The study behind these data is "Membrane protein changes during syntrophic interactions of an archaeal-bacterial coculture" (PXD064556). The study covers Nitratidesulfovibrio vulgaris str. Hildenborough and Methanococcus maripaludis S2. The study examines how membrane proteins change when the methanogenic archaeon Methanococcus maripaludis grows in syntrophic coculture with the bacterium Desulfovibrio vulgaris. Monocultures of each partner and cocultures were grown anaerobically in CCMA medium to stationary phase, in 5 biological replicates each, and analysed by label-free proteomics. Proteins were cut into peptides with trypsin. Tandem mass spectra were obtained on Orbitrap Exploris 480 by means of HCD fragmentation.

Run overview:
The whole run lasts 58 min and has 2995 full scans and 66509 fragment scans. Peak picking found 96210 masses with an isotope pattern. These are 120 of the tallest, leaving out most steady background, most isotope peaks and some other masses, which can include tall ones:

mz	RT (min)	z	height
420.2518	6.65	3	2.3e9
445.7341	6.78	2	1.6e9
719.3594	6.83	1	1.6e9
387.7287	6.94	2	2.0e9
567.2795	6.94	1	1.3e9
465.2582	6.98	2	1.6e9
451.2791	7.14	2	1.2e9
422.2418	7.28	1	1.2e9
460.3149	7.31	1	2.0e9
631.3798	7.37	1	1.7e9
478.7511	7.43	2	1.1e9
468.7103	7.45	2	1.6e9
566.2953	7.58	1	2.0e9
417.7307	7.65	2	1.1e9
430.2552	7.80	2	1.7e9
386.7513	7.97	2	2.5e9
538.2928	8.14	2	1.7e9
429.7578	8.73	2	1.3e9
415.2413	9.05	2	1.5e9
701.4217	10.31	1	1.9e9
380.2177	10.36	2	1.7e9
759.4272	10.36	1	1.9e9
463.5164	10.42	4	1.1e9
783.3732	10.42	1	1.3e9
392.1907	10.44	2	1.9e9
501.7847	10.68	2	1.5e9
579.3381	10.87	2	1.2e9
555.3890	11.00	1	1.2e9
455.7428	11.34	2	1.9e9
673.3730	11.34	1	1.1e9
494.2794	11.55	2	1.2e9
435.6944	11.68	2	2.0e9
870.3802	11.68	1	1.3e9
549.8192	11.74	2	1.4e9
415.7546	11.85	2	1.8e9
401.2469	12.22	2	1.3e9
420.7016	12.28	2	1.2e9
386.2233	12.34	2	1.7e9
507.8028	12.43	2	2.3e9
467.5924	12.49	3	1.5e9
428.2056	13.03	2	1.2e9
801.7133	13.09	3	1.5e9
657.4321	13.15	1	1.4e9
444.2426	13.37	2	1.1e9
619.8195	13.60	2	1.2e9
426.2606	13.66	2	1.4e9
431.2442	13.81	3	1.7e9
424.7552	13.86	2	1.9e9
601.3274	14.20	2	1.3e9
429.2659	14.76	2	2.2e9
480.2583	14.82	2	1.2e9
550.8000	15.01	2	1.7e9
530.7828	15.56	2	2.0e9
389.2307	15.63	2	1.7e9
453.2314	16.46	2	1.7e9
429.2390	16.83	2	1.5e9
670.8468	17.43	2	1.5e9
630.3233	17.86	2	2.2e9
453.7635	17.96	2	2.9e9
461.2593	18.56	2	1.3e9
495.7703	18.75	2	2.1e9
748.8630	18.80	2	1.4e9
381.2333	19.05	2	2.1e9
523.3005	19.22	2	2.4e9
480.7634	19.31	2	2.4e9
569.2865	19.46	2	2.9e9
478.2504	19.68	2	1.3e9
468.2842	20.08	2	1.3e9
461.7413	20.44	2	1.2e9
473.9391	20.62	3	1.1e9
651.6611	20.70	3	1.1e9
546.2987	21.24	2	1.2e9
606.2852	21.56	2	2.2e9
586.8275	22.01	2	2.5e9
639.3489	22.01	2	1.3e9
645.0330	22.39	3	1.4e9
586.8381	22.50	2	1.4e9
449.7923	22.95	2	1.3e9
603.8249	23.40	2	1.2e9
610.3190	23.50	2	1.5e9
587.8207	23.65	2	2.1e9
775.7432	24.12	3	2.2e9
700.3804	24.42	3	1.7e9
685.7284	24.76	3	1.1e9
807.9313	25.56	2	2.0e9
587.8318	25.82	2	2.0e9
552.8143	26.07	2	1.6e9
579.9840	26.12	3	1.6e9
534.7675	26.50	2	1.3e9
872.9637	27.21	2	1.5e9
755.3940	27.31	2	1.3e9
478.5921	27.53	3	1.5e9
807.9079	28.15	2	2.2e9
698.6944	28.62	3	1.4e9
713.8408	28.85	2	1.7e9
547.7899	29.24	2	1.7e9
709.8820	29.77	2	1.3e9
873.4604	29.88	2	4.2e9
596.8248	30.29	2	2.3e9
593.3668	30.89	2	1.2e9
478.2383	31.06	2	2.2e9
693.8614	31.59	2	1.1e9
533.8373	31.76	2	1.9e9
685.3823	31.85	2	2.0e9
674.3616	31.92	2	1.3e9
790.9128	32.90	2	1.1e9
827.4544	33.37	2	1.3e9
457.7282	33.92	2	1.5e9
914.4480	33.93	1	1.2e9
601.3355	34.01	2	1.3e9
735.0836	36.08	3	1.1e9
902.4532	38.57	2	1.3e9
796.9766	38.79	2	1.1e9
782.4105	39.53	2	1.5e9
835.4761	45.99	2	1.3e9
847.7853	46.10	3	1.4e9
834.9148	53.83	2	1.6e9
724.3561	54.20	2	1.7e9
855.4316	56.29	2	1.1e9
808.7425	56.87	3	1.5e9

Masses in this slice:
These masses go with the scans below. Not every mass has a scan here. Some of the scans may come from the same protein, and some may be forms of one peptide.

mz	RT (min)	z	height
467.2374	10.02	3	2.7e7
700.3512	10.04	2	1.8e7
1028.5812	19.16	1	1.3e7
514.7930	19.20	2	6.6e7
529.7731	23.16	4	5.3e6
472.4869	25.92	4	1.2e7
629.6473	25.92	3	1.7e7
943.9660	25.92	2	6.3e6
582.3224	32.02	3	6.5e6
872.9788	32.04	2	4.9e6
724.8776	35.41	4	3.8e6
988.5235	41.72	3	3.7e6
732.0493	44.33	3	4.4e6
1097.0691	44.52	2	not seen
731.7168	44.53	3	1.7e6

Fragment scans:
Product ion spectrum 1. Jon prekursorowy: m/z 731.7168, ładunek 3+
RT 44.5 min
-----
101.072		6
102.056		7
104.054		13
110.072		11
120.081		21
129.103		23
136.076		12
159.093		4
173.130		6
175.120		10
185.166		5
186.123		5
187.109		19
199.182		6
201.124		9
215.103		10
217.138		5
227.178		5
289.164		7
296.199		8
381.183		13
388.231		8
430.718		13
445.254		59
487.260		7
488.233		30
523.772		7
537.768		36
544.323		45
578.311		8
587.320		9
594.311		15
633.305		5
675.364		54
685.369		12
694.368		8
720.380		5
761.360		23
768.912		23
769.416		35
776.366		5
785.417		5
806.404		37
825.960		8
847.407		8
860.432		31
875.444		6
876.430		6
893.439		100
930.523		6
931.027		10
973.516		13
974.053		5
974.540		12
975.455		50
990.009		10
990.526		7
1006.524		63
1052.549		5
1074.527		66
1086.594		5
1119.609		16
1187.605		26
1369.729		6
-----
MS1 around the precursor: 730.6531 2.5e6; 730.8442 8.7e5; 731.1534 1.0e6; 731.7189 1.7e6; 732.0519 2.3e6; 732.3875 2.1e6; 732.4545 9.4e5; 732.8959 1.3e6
Assignments:
ion	m/z
y1+ +R	175.120
y2+ +N	289.164
y3+ +V	388.231
y4+ +G	445.254
y5+ +V	544.323
y6+ +M	675.364
y7+ +M	806.404
y8+ +S	893.439
y9+ +I	1006.524
y10+ +I	1119.609
y18++	990.009
b2+ +DV	215.103
b7+	776.366
b8+ +A	847.407
b9+ +Q	975.455
b9++	488.233
b10+ +V	1074.527
b10++	537.768
b11+ +I	1187.605
b11++	594.311
b13++ +IS	694.368
b13-H2O+	1369.729
b13-H2O++	685.369
a2+	187.109
IS-CO internal	173.130
II-CO internal	199.182
IS internal	201.124
II internal	227.178
PPHETA internal	633.305
immonium Q	101.072
immonium E	102.056
immonium M	104.054
immonium H	110.072
Likeliest peptide: DVPPHETAQVIISMMVGVNR [secure, 99%]
From: Transcriptional regulator, TetR family (DVU_1690, Q72BE6, Nitratidesulfovibrio vulgaris)

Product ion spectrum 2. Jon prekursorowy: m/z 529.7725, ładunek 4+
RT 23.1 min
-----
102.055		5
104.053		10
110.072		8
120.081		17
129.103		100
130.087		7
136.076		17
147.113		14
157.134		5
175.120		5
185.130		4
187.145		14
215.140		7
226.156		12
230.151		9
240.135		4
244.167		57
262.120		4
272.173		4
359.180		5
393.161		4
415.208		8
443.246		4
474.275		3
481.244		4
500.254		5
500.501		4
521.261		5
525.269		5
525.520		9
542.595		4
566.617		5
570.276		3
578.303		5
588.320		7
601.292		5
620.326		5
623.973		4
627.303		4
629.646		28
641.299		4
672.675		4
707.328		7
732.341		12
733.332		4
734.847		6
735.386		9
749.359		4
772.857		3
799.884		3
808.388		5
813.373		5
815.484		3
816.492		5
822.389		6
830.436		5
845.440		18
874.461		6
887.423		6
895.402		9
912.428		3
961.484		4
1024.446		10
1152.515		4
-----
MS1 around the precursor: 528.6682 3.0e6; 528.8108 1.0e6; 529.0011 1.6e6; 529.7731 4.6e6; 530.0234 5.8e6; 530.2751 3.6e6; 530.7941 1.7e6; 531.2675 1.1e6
Assignments:
ion	m/z
y1+ +K	147.113
y2+ +P	244.167
y4+ +MV	474.275
y5+ +N	588.320
y6+ +F	735.386
y9++ +YEK	578.303
y15+++	629.646
b2+ +TK	230.151
b6++	359.180
b7+ +I	830.436
b8+ +M	961.484
b8++	481.244
b10++ +YE	627.303
b14++	887.423
y1-H2O+	129.103
y1-NH3+	130.087
y2-H2O+	226.156
y12-NH3++	749.359
parent-H2O++++	525.269
parent-NH3++++	525.520
FN internal	262.120
FNM internal	393.161
immonium E	102.055
immonium M	104.053
immonium F	120.081
immonium Y	136.076
Likeliest peptide: TKTDRDIMYEKFNMVPK [secure, 99%]
From: Transcriptional regulator, TetR family (DVU_1690, Q72BE6, Nitratidesulfovibrio vulgaris)

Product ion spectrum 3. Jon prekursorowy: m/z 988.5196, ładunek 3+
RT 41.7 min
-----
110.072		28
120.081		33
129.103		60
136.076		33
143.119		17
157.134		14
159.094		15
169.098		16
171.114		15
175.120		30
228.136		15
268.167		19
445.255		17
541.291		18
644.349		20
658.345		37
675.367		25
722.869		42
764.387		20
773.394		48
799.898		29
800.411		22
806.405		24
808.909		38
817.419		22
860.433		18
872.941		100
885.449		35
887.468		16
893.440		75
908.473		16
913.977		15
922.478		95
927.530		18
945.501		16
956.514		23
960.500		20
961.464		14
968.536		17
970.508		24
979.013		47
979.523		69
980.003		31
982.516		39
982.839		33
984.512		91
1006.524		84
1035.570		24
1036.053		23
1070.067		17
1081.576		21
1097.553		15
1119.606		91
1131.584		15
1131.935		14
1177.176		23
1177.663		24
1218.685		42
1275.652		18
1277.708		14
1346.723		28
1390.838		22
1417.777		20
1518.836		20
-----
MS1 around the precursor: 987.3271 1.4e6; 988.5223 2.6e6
Assignments:
ion	m/z
y1+ +R	175.120
y4+ +GVN	445.255
y6+ +MV	675.367
y7+ +M	806.405
y8+ +S	893.440
y9+ +I	1006.524
y10+ +I	1119.606
y11+ +V	1218.685
y12+ +Q	1346.723
y13+ +A	1417.777
y14+ +T	1518.836
b2+ +GI	171.114
b9+	885.449
b10+ +V	984.512
b11+ +P	1081.576
b11++	541.291
b13++ +PH	658.345
b14++ +E	722.869
b15++ +T	773.394
b16++ +A	808.909
b17++ +Q	872.941
b18++ +V	922.478
b19++ +I	979.013
b20++ +I	1035.570
b15-H2O++	764.387
b16-H2O++	799.898
b16-NH3++	800.411
b18-NH3++	913.977
b19-NH3++	970.508
b21-H2O++	1070.067
a2+	143.119
parent-NH3+++	982.516
QV internal	228.136
immonium H	110.072
b19++ isotope	979.523
Likeliest peptide: GIADGSIRDVPPHETAQVIISMMVGVNR selected as M+1 [secure, 99%]
From: Transcriptional regulator, TetR family (DVU_1690, Q72BE6, Nitratidesulfovibrio vulgaris)

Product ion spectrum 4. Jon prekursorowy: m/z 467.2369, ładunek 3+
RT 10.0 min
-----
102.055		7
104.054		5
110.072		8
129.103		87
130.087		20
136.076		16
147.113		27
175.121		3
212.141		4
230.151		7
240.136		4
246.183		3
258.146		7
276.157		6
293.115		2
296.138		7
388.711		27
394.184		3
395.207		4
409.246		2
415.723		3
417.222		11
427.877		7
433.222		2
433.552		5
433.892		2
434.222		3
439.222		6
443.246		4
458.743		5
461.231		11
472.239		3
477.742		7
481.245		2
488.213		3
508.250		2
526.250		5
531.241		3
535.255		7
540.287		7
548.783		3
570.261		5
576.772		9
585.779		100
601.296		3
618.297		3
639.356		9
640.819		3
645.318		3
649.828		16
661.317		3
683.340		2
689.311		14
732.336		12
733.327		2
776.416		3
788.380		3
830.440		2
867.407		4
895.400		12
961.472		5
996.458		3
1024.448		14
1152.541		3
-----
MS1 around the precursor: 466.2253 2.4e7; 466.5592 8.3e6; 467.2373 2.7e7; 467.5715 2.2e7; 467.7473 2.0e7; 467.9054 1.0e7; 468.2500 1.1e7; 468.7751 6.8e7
Relative to scan 2, this peptide measures about 716.37 Da lighter. The peaks in common include that scan's b2+, b7+, b8++ and y1+.
Assignments:
ion	m/z
y1+ +K	147.113
y2+ +E	276.157
y3+ +Y	439.222
y4+ +M	570.261
y5+ +I	683.340
y7++ +RD	477.742
y8++ +D	535.255
y9++ +T	585.779
y10++ +K	649.828
y10+++	433.552
b2+ +TK	230.151
b7+	830.440
b7++	415.723
b8++ +M	481.245
y1-H2O+	129.103
y1-NH3+	130.087
y2-H2O+	258.146
y8-H2O++	526.250
y9-H2O+	1152.541
y9-H2O++	576.772
y10-H2O++	640.819
b2-H2O+	212.141
b8-H2O++	472.239
b10-H2O++	618.297
parent-H2O+++	461.231
YE internal	293.115
TDRD internal	488.213
immonium E	102.055
immonium M	104.054
immonium Y	136.076
Likeliest peptide: TKTDRDIMYEK [secure, 99%]
From: Transcriptional regulator, TetR family (DVU_1690, Q72BE6, Nitratidesulfovibrio vulgaris)
Another precursor seems to contribute: TGHVMYVK, 2+, precursor 467.75. Ions: y2+ 246.183, b3+ 296.138, b4+ 395.207, y3+ 409.246, y4+ 540.287, y5+ 639.356, b6+ 689.311, y6+ 776.416, b7+ 788.380

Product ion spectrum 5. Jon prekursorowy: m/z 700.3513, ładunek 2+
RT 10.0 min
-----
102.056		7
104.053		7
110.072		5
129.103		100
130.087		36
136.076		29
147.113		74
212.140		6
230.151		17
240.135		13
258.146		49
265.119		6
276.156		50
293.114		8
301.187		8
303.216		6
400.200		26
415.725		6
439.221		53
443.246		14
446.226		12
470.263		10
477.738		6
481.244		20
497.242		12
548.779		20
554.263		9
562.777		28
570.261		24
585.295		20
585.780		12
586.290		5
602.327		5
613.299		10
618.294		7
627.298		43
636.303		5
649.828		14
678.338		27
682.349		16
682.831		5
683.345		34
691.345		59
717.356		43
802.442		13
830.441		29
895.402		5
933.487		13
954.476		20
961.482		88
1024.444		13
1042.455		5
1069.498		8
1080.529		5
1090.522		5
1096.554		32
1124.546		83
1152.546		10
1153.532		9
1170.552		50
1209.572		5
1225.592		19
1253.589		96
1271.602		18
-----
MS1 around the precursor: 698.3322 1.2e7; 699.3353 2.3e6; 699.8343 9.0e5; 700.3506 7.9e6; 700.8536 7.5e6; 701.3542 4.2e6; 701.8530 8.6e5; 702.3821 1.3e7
Same neutral mass as scan 4, in a different charge state and at about the same time. Shared peaks include scan 4's y1+, y2+, y3+, y4+, y5+, y7++, y9++ and y10++.
Assignments:
ion	m/z
y1+ +K	147.113
y2+ +E	276.156
y3+ +Y	439.221
y4+ +M	570.261
y5+ +I	683.345
y7+ +RD	954.476
y7++	477.738
y8+ +D	1069.498
y9+ +T	1170.552
y9++	585.780
y10++ +K	649.828
b2+ +TK	230.151
b4+ +TD	446.226
b5+ +R	602.327
b6+ +D	717.356
b7+ +I	830.441
b7++	415.725
b8+ +M	961.482
b8++	481.244
b9+ +Y	1124.546
b9++	562.777
b10+ +E	1253.589
b10++	627.298
y1-H2O+	129.103
y1-NH3+	130.087
y2-H2O+	258.146
y9-H2O+	1152.546
y9-NH3+	1153.532
b2-H2O+	212.140
b9-NH3++	554.263
b10-H2O++	618.294
a7+	802.442
a8+	933.487
a9+	1096.554
a10+	1225.592
parent-H2O++	691.345
YE-CO internal	265.119
YE internal	293.114
immonium E	102.056
immonium M	104.053
immonium Y	136.076
Likeliest peptide: TKTDRDIMYEK [secure, 99%]
From: Transcriptional regulator, TetR family (DVU_1690, Q72BE6, Nitratidesulfovibrio vulgaris)

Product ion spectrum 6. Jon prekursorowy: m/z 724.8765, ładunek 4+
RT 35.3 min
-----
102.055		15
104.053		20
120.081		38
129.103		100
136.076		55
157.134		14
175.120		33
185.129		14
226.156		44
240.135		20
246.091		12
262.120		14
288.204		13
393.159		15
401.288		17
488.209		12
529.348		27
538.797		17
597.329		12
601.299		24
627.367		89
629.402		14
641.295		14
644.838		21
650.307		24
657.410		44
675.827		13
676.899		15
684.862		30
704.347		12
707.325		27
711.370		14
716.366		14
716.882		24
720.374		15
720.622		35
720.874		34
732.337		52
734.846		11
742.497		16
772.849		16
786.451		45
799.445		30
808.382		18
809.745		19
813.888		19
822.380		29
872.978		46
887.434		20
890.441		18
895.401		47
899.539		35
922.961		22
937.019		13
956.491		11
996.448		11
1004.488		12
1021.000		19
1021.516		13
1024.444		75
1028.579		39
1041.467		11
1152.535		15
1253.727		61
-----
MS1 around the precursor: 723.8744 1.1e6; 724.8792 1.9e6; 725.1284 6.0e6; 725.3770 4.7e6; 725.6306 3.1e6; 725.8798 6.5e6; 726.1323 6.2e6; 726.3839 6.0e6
Assignments:
ion	m/z
y1+ +R	175.120
y2+ +I	288.204
y3+ +I	401.288
y4+ +Q	529.348
y5+ +Q	657.410
y6+ +E	786.451
y7+ +L	899.539
y8+ +E	1028.579
y10+ +PK	1253.727
y10++	627.367
y11++ +V	676.899
y13++ +NM	799.445
y14++ +F	872.978
y15++ +K	937.019
b4+	488.209
b5+ +I	601.299
b6+ +M	732.337
b7+ +Y	895.401
b8+ +E	1024.444
b9+ +K	1152.535
b10++ +F	650.307
b11++ +N	707.325
b12++ +M	772.849
b13++ +V	822.380
b17+++	704.347
a8+	996.448
parent-H2O++++	720.374
parent-NH3++++	720.622
PK internal	226.156
NM internal	246.091
FN internal	262.120
FNM internal	393.159
PKELE internal	597.329
immonium E	102.055
immonium M	104.053
immonium F	120.081
immonium Y	136.076
parent-NH3++++ isotope	720.874
Likeliest peptide: TDRDIMYEKFNMVPKELEQQIIR [secure, 99%]
From: Transcriptional regulator, TetR family (DVU_1690, Q72BE6, Nitratidesulfovibrio vulgaris)

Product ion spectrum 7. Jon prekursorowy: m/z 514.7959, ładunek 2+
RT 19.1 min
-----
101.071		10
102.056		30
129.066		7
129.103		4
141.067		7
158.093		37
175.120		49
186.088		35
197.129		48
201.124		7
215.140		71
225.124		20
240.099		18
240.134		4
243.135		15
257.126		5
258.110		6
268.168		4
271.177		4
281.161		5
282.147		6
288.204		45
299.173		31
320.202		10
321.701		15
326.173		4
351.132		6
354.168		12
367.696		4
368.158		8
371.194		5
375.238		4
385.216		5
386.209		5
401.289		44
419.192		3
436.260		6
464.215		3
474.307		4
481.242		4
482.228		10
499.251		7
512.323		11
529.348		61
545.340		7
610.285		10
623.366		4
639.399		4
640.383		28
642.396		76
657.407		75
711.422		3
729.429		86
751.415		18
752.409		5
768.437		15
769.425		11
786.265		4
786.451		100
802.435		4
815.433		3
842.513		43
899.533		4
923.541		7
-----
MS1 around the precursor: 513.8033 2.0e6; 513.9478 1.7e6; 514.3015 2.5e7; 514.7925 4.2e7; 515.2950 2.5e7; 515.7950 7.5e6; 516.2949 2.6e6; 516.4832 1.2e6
Against scan 6, this peptide measures about 1867.90 Da lighter. Shared peaks include that scan's y1+, y2+, y3+, y4+, y5+, y6+ and y7+.
Assignments:
ion	m/z
y1+ +R	175.120
y2+ +I	288.204
y3+ +I	401.289
y4+ +Q	529.348
y5+ +Q	657.407
y6+ +E	786.451
y7+ +L	899.533
b2+ +EL	243.135
y1-NH3+	158.093
y2-NH3+	271.177
y4-NH3+	512.323
y5-NH3+	640.383
y6-H2O+	768.437
y6-NH3+	769.425
y6-NH3++	385.216
b2-H2O+	225.124
b3-H2O+	354.168
b4-H2O+	482.228
b5-H2O+	610.285
a1+	102.056
a2+	215.140
EQ-H2O internal	240.099
QQ internal	257.126
EQ internal	258.110
LEQ internal	371.194
LEQQ internal	499.251
immonium Q	101.071
Likeliest peptide: ELEQQIIR [secure, 99%]
From: Transcriptional regulator, TetR family (DVU_1690, Q72BE6, Nitratidesulfovibrio vulgaris)
Another precursor seems to contribute: NALSPAVISR, 2+, precursor 514.30. Ions: b2+ 186.088, b3+ 299.173, y3+ 375.238, y4+ 474.307, y5+ 545.340, y6+ 642.396, y7+ 729.429, y8+ 842.513

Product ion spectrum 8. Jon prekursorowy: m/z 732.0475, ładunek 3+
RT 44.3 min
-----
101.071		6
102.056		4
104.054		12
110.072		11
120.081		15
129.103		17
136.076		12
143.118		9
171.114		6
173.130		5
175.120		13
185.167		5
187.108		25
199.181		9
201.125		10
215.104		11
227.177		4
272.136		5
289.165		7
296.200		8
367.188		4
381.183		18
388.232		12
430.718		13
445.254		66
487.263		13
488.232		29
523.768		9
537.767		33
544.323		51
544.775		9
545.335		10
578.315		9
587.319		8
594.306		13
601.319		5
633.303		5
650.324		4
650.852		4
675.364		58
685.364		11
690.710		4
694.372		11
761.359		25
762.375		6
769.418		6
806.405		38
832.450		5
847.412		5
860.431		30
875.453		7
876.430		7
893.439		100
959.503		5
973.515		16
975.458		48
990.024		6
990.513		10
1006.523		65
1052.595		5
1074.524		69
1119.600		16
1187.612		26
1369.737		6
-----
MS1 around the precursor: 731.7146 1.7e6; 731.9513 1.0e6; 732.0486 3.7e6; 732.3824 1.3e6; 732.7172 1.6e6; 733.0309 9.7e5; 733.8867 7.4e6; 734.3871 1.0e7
Assignments:
ion	m/z
y1+ +R	175.120
y2+ +N	289.165
y3+ +V	388.232
y4+ +G	445.254
y5+ +V	544.323
y6+ +M	675.364
y7+ +M	806.405
y8+ +S	893.439
y9+ +I	1006.523
y10+ +I	1119.600
y18++	990.024
b2+ +DV	215.104
b9+	975.458
b9++	488.232
b10+ +V	1074.524
b10++	537.767
b11+ +I	1187.612
b11++	594.306
b12++ +I	650.852
b13++ +S	694.372
y2-NH3+	272.136
b13-H2O++	685.364
a2+	187.108
IS-CO internal	173.130
II-CO internal	199.181
IS internal	201.125
II internal	227.177
PPHETA internal	633.303
immonium Q	101.071
immonium E	102.056
immonium M	104.054
immonium H	110.072
Likeliest peptide: DVPPHETAQVIISMMVGVNR selected as M+1 [secure, 99%]
From: Transcriptional regulator, TetR family (DVU_1690, Q72BE6, Nitratidesulfovibrio vulgaris)

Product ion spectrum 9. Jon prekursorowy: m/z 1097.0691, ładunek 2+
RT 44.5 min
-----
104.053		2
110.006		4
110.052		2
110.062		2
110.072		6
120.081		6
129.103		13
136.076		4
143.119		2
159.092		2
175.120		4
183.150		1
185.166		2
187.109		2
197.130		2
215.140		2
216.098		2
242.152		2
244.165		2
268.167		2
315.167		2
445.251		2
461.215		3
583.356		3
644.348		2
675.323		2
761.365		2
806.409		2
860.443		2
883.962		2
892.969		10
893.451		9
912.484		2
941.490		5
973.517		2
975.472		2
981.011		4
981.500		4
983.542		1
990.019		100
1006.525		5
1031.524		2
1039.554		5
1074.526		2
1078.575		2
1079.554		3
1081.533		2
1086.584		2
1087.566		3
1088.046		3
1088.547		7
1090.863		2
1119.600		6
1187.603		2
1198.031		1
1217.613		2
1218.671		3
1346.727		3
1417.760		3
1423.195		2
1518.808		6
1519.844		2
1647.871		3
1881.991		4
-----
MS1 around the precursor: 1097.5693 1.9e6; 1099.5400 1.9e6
Same neutral mass as scan 1, at another charge and at about the same time. Recurring here: that scan's b10+, b11+, y1+, y4+, y7+, y9+, y10+ and y18++.
Assignments:
ion	m/z
y1+ +R	175.120
y4+ +GVN	445.251
y7+ +MMV	806.409
y9+ +IS	1006.525
y10+ +I	1119.600
y11+ +V	1218.671
y12+ +Q	1346.727
y13+ +A	1417.760
y14+ +T	1518.808
y15+ +E	1647.871
y16++ +H	892.969
y17+ +P	1881.991
y17++	941.490
y18++ +P	990.019
y19++ +V	1039.554
b9+	975.472
b10+ +V	1074.526
b11+ +I	1187.603
y16-H2O++	883.962
y18-H2O++	981.011
y18-NH3++	981.500
a2+	187.109
parent-H2O++	1088.046
parent-NH3++	1088.547
VP internal	197.130
PPHE internal	461.215
immonium M	104.053
immonium H	110.072
Likeliest peptide: DVPPHETAQVIISMMVGVNR [secure, 99%]
From: Transcriptional regulator, TetR family (DVU_1690, Q72BE6, Nitratidesulfovibrio vulgaris)

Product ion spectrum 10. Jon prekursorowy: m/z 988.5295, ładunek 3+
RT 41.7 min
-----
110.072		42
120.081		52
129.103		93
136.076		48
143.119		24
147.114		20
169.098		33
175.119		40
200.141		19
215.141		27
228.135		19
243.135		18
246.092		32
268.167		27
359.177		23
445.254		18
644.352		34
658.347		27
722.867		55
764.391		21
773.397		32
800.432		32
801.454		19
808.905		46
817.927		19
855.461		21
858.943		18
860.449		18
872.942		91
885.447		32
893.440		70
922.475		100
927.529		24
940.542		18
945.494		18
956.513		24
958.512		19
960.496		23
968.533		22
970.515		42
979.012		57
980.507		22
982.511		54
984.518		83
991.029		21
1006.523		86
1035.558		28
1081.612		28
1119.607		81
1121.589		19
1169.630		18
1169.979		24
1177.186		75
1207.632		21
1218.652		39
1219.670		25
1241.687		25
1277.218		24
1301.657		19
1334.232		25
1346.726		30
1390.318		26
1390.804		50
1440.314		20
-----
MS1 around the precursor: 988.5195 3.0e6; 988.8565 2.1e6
Assignments:
ion	m/z
y1+ +R	175.119
y4+ +GVN	445.254
y8+	893.440
y9+ +I	1006.523
y10+ +I	1119.607
y12+ +QV	1346.726
b9+	885.447
b10+ +V	984.518
b13++ +PPH	658.347
b14++ +E	722.867
b15++ +T	773.397
b16++ +A	808.905
b17++ +Q	872.942
b18++ +V	922.475
b19++ +I	979.012
b20++ +I	1035.558
b15-H2O++	764.391
b19-NH3++	970.515
a2+	143.119
parent-NH3+++	982.511
QV-CO internal	200.141
QV internal	228.135
immonium H	110.072
Likeliest peptide: GIADGSIRDVPPHETAQVIISMMVGVNR selected as M+1 [probable, 90%]
From: Transcriptional regulator, TetR family (DVU_1690, Q72BE6, Nitratidesulfovibrio vulgaris)

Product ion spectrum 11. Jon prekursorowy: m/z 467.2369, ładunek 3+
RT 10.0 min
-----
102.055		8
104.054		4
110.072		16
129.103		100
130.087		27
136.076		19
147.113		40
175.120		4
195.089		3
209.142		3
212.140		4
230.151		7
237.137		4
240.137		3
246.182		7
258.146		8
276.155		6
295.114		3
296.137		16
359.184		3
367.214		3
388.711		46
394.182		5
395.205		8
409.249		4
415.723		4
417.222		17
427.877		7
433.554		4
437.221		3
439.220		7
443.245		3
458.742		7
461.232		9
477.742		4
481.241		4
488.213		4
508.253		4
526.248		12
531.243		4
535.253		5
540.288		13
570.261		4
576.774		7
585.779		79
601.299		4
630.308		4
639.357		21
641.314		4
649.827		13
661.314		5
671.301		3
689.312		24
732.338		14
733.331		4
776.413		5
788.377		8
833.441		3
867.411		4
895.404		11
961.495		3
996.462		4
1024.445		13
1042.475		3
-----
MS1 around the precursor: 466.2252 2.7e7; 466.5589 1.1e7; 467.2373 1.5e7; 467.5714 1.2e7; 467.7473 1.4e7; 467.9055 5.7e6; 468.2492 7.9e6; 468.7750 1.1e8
The same precursor as scan 4 and at about the same time. Shared peaks include scan 4's y2+, y3+, y4+, y7++, y8++, y9++, y10++ and y10+++.
Assignments:
ion	m/z
y1+ +K	147.113
y2+ +E	276.155
y3+ +Y	439.220
y4+ +M	570.261
y7++ +RDI	477.742
y8++ +D	535.253
y9++ +T	585.779
y10++ +K	649.827
y10+++	433.554
b2+ +TK	230.151
b6++	359.184
b7++ +I	415.723
b8++ +M	481.241
y1-H2O+	129.103
y1-NH3+	130.087
y2-H2O+	258.146
y8-H2O++	526.248
y9-H2O++	576.774
y10-NH3++	641.314
b2-H2O+	212.140
parent-H2O+++	461.232
TDRD internal	488.213
immonium E	102.055
immonium M	104.054
immonium Y	136.076
Likeliest peptide: TKTDRDIMYEK [secure, 99%]
From: Transcriptional regulator, TetR family (DVU_1690, Q72BE6, Nitratidesulfovibrio vulgaris)
Another precursor seems to contribute: TGHVMYVK, 2+, precursor 467.75. Ions: y2+ 246.182, b3+ 296.137, b4+ 395.205, y3+ 409.249, y4+ 540.288, y5+ 639.357, b6+ 689.312, y6+ 776.413, b7+ 788.377, y7+ 833.441

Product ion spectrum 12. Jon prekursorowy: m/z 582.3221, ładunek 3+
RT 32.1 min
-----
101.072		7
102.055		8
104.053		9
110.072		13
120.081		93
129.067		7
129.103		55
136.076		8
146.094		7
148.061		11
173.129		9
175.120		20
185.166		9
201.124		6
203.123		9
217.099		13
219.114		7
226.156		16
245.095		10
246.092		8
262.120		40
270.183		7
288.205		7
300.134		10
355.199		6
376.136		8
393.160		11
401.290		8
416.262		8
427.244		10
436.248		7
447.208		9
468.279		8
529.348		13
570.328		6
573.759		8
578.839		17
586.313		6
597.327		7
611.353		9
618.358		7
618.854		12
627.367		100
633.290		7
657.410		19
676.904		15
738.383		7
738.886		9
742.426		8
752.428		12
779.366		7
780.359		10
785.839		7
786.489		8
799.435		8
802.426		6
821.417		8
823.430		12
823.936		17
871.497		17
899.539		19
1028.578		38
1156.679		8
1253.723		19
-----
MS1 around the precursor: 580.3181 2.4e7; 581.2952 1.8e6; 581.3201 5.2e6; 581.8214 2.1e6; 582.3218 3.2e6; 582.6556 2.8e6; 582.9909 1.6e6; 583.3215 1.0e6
Compared with scan 7, the neutral mass is about 716.37 Da heavier. Recurring here: scan 7's y1+, y2+, y3+, y4+, y5+ and y7+.
Assignments:
ion	m/z
y1+ +R	175.120
y2+ +I	288.205
y3+ +I	401.290
y4+ +Q	529.348
y5+ +Q	657.410
y7+ +LE	899.539
y8+ +E	1028.578
y9+ +K	1156.679
y9++	578.839
y10+ +P	1253.723
y10++	627.367
y11++ +V	676.904
y12++ +M	742.426
y13++ +N	799.435
b2+ +FN	262.120
b3+ +M	393.160
y9-NH3++	570.328
y10-H2O++	618.358
y10-NH3++	618.854
b2-NH3+	245.095
b3-NH3+	376.136
PK internal	226.156
NM internal	246.092
PKE internal	355.199
PKELE internal	597.327
immonium Q	101.072
immonium E	102.055
immonium M	104.053
immonium F	120.081
Likeliest peptide: FNMVPKELEQQIIR [secure, 99%]
From: Transcriptional regulator, TetR family (DVU_1690, Q72BE6, Nitratidesulfovibrio vulgaris)

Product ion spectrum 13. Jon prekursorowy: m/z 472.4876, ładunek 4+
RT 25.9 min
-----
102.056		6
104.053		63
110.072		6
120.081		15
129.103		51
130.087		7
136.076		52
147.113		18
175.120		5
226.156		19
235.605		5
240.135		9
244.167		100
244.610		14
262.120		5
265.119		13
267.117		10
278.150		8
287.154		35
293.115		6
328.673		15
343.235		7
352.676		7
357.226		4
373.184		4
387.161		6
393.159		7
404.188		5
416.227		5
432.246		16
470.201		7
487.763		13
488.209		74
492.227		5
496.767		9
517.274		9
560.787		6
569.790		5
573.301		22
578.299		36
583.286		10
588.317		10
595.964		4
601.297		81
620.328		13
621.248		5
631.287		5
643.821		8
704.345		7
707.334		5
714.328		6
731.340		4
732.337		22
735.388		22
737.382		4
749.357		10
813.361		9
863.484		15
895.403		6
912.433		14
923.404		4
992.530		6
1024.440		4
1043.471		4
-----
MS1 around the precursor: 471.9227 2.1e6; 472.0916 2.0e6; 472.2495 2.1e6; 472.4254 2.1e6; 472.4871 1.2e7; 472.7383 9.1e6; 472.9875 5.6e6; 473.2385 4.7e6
Against scan 2, the neutral mass is about 229.14 Da lighter. The peaks in common include that scan's y1+, y2+, y5+, y6+ and y9++. Moved by the same mass, divided by the ion's charge: that scan's b6++ to 244.610 (b4++ here), b7+ to 601.297 (b5+ here), b8+ to 732.337 (b6+ here).
Assignments:
ion	m/z
y1+ +K	147.113
y2+ +P	244.167
y3+ +V	343.235
y5+ +NM	588.317
y6+ +F	735.388
y7+ +K	863.484
y7++	432.246
y8+ +E	992.530
y8++	496.767
y9++ +Y	578.299
y10++ +M	643.821
y14+++	595.964
b3+ +TDR	373.184
b4+ +D	488.209
b4++	244.610
b5+ +I	601.297
b6+ +M	732.337
b7+ +Y	895.403
b8+ +E	1024.440
b11++ +KFN	707.334
y1-H2O+	129.103
y1-NH3+	130.087
y2-H2O+	226.156
y8-H2O++	487.763
y9-NH3++	569.790
y12-NH3++	749.357
b4-H2O+	470.201
b4-H2O++	235.605
b5-H2O+	583.286
b6-H2O+	714.328
a5+	573.301
a6+	704.345
FN internal	262.120
YE-CO internal	265.119
YE internal	293.115
DRD internal	387.161
FNM internal	393.159
FNMV internal	492.227
immonium E	102.056
immonium M	104.053
immonium F	120.081
immonium Y	136.076
Likeliest peptide: TDRDIMYEKFNMVPK [secure, 99%]
From: Transcriptional regulator, TetR family (DVU_1690, Q72BE6, Nitratidesulfovibrio vulgaris)

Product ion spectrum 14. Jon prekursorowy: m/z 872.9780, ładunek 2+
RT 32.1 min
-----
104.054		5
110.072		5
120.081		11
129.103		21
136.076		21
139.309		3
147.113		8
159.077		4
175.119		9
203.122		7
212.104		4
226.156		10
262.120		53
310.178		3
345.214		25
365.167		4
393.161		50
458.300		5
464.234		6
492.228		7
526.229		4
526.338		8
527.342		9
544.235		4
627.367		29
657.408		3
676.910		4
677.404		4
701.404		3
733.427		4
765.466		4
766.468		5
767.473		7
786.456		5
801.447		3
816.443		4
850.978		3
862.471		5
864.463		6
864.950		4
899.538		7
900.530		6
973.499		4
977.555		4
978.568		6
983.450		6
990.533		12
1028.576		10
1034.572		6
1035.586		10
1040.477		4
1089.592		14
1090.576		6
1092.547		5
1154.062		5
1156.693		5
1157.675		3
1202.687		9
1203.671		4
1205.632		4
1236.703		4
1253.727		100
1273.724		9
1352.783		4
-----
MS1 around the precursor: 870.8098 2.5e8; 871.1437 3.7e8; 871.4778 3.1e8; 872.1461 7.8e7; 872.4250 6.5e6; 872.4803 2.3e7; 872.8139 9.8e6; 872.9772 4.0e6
Same neutral mass as scan 12, in a different charge state and at about the same time. The peaks in common include scan 12's b3+, y1+, y5+, y7+, y8+, y10+, y10++ and y11++.
Assignments:
ion	m/z
y1+ +R	175.119
y5+	657.408
y6+ +E	786.456
y7+ +L	899.538
y8+ +E	1028.576
y10+ +PK	1253.727
y10++	627.367
y11+ +V	1352.783
y11++	676.910
b2+ +FN	262.120
b3+ +M	393.161
b4+ +V	492.228
y10-NH3+	1236.703
a3+	365.167
a4+	464.234
parent-NH3++	864.463
PK internal	226.156
immonium M	104.054
immonium F	120.081
Likeliest peptide: FNMVPKELEQQIIR [secure, 99%]
From: Transcriptional regulator, TetR family (DVU_1690, Q72BE6, Nitratidesulfovibrio vulgaris)
Another precursor seems to contribute: SAEGQALVQEAGFIPTK, 2+, precursor 873.46. Ions: y1+ 147.113, b2+ 159.077, y3+ 345.214, y4+ 458.300, b6+ 544.235, y7+ 733.427, y8+ 862.471, y9+ 990.533, y10+ 1089.592, y11+ 1202.687, y12+ 1273.724

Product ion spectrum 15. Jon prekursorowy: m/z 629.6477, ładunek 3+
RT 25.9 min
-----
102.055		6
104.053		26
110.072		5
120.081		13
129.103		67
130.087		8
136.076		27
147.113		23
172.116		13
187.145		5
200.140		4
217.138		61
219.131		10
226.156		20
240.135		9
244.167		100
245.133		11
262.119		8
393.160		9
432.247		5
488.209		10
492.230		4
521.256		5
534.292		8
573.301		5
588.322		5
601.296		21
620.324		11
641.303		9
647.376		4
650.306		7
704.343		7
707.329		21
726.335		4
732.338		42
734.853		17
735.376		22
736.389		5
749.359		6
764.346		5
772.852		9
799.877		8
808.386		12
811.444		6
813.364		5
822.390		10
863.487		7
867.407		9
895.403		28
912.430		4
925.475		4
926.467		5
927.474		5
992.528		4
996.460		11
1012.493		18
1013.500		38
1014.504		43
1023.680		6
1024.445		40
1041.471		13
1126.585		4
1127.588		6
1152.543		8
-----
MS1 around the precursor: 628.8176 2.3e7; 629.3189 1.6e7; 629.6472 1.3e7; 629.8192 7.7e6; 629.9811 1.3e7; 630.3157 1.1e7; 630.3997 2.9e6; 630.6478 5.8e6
Same neutral mass as scan 13, in a different charge state and at about the same time. The peaks in common include scan 13's b8+, b11++, y1+, y2+, y5+, y7+, y7++ and y8+.
Assignments:
ion	m/z
y1+ +K	147.113
y2+ +P	244.167
y5+ +NMV	588.322
y7+ +KF	863.487
y7++	432.247
y8+ +E	992.528
b4+	488.209
b5+ +I	601.296
b6+ +M	732.338
b7+ +Y	895.403
b8+ +E	1024.445
b9+ +K	1152.543
b10++ +F	650.306
b11++ +N	707.329
b12++ +M	772.852
b13++ +V	822.390
y1-H2O+	129.103
y1-NH3+	130.087
y2-H2O+	226.156
y12-NH3++	749.359
b10-H2O++	641.303
b12-NH3++	764.346
a5+	573.301
a6+	704.343
a7+	867.407
IM-CO internal	217.138
IM internal	245.133
FN internal	262.119
FNM internal	393.160
FNMV internal	492.230
KFNM internal	521.256
immonium E	102.055
immonium M	104.053
immonium F	120.081
immonium Y	136.076
Likeliest peptide: TDRDIMYEKFNMVPK [secure, 99%]
From: Transcriptional regulator, TetR family (DVU_1690, Q72BE6, Nitratidesulfovibrio vulgaris)

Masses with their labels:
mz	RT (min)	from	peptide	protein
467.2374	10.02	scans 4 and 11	TKTDRDIMYEK	Transcriptional regulator, TetR family (Q72BE6)
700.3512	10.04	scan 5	TKTDRDIMYEK	Transcriptional regulator, TetR family (Q72BE6)
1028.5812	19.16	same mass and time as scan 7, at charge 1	ELEQQIIR	Transcriptional regulator, TetR family (Q72BE6)
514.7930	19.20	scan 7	ELEQQIIR	Transcriptional regulator, TetR family (Q72BE6)
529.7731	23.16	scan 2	TKTDRDIMYEKFNMVPK	Transcriptional regulator, TetR family (Q72BE6)
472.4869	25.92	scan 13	TDRDIMYEKFNMVPK	Transcriptional regulator, TetR family (Q72BE6)
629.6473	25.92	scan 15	TDRDIMYEKFNMVPK	Transcriptional regulator, TetR family (Q72BE6)
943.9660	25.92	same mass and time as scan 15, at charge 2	TDRDIMYEKFNMVPK	Transcriptional regulator, TetR family (Q72BE6)
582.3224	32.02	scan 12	FNMVPKELEQQIIR	Transcriptional regulator, TetR family (Q72BE6)
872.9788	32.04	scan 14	FNMVPKELEQQIIR	Transcriptional regulator, TetR family (Q72BE6)
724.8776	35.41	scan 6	TDRDIMYEKFNMVPKELEQQIIR	Transcriptional regulator, TetR family (Q72BE6)
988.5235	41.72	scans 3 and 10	GIADGSIRDVPPHETAQVIISMMVGVNR selected as M+1	Transcriptional regulator, TetR family (Q72BE6)
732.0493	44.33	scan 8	DVPPHETAQVIISMMVGVNR selected as M+1	Transcriptional regulator, TetR family (Q72BE6)
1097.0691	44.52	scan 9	DVPPHETAQVIISMMVGVNR	Transcriptional regulator, TetR family (Q72BE6)
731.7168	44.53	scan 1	DVPPHETAQVIISMMVGVNR	Transcriptional regulator, TetR family (Q72BE6)

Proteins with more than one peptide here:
- Scans 1, 2, 3, 4, 5, 6, 7, 8, 9, 10, 11, 12, 13, 14 and 15: 8 peptides of Transcriptional regulator, TetR family (DVU_1690, Q72BE6, Nitratidesulfovibrio vulgaris). These scans cover residues 111-163 of its 189 residues.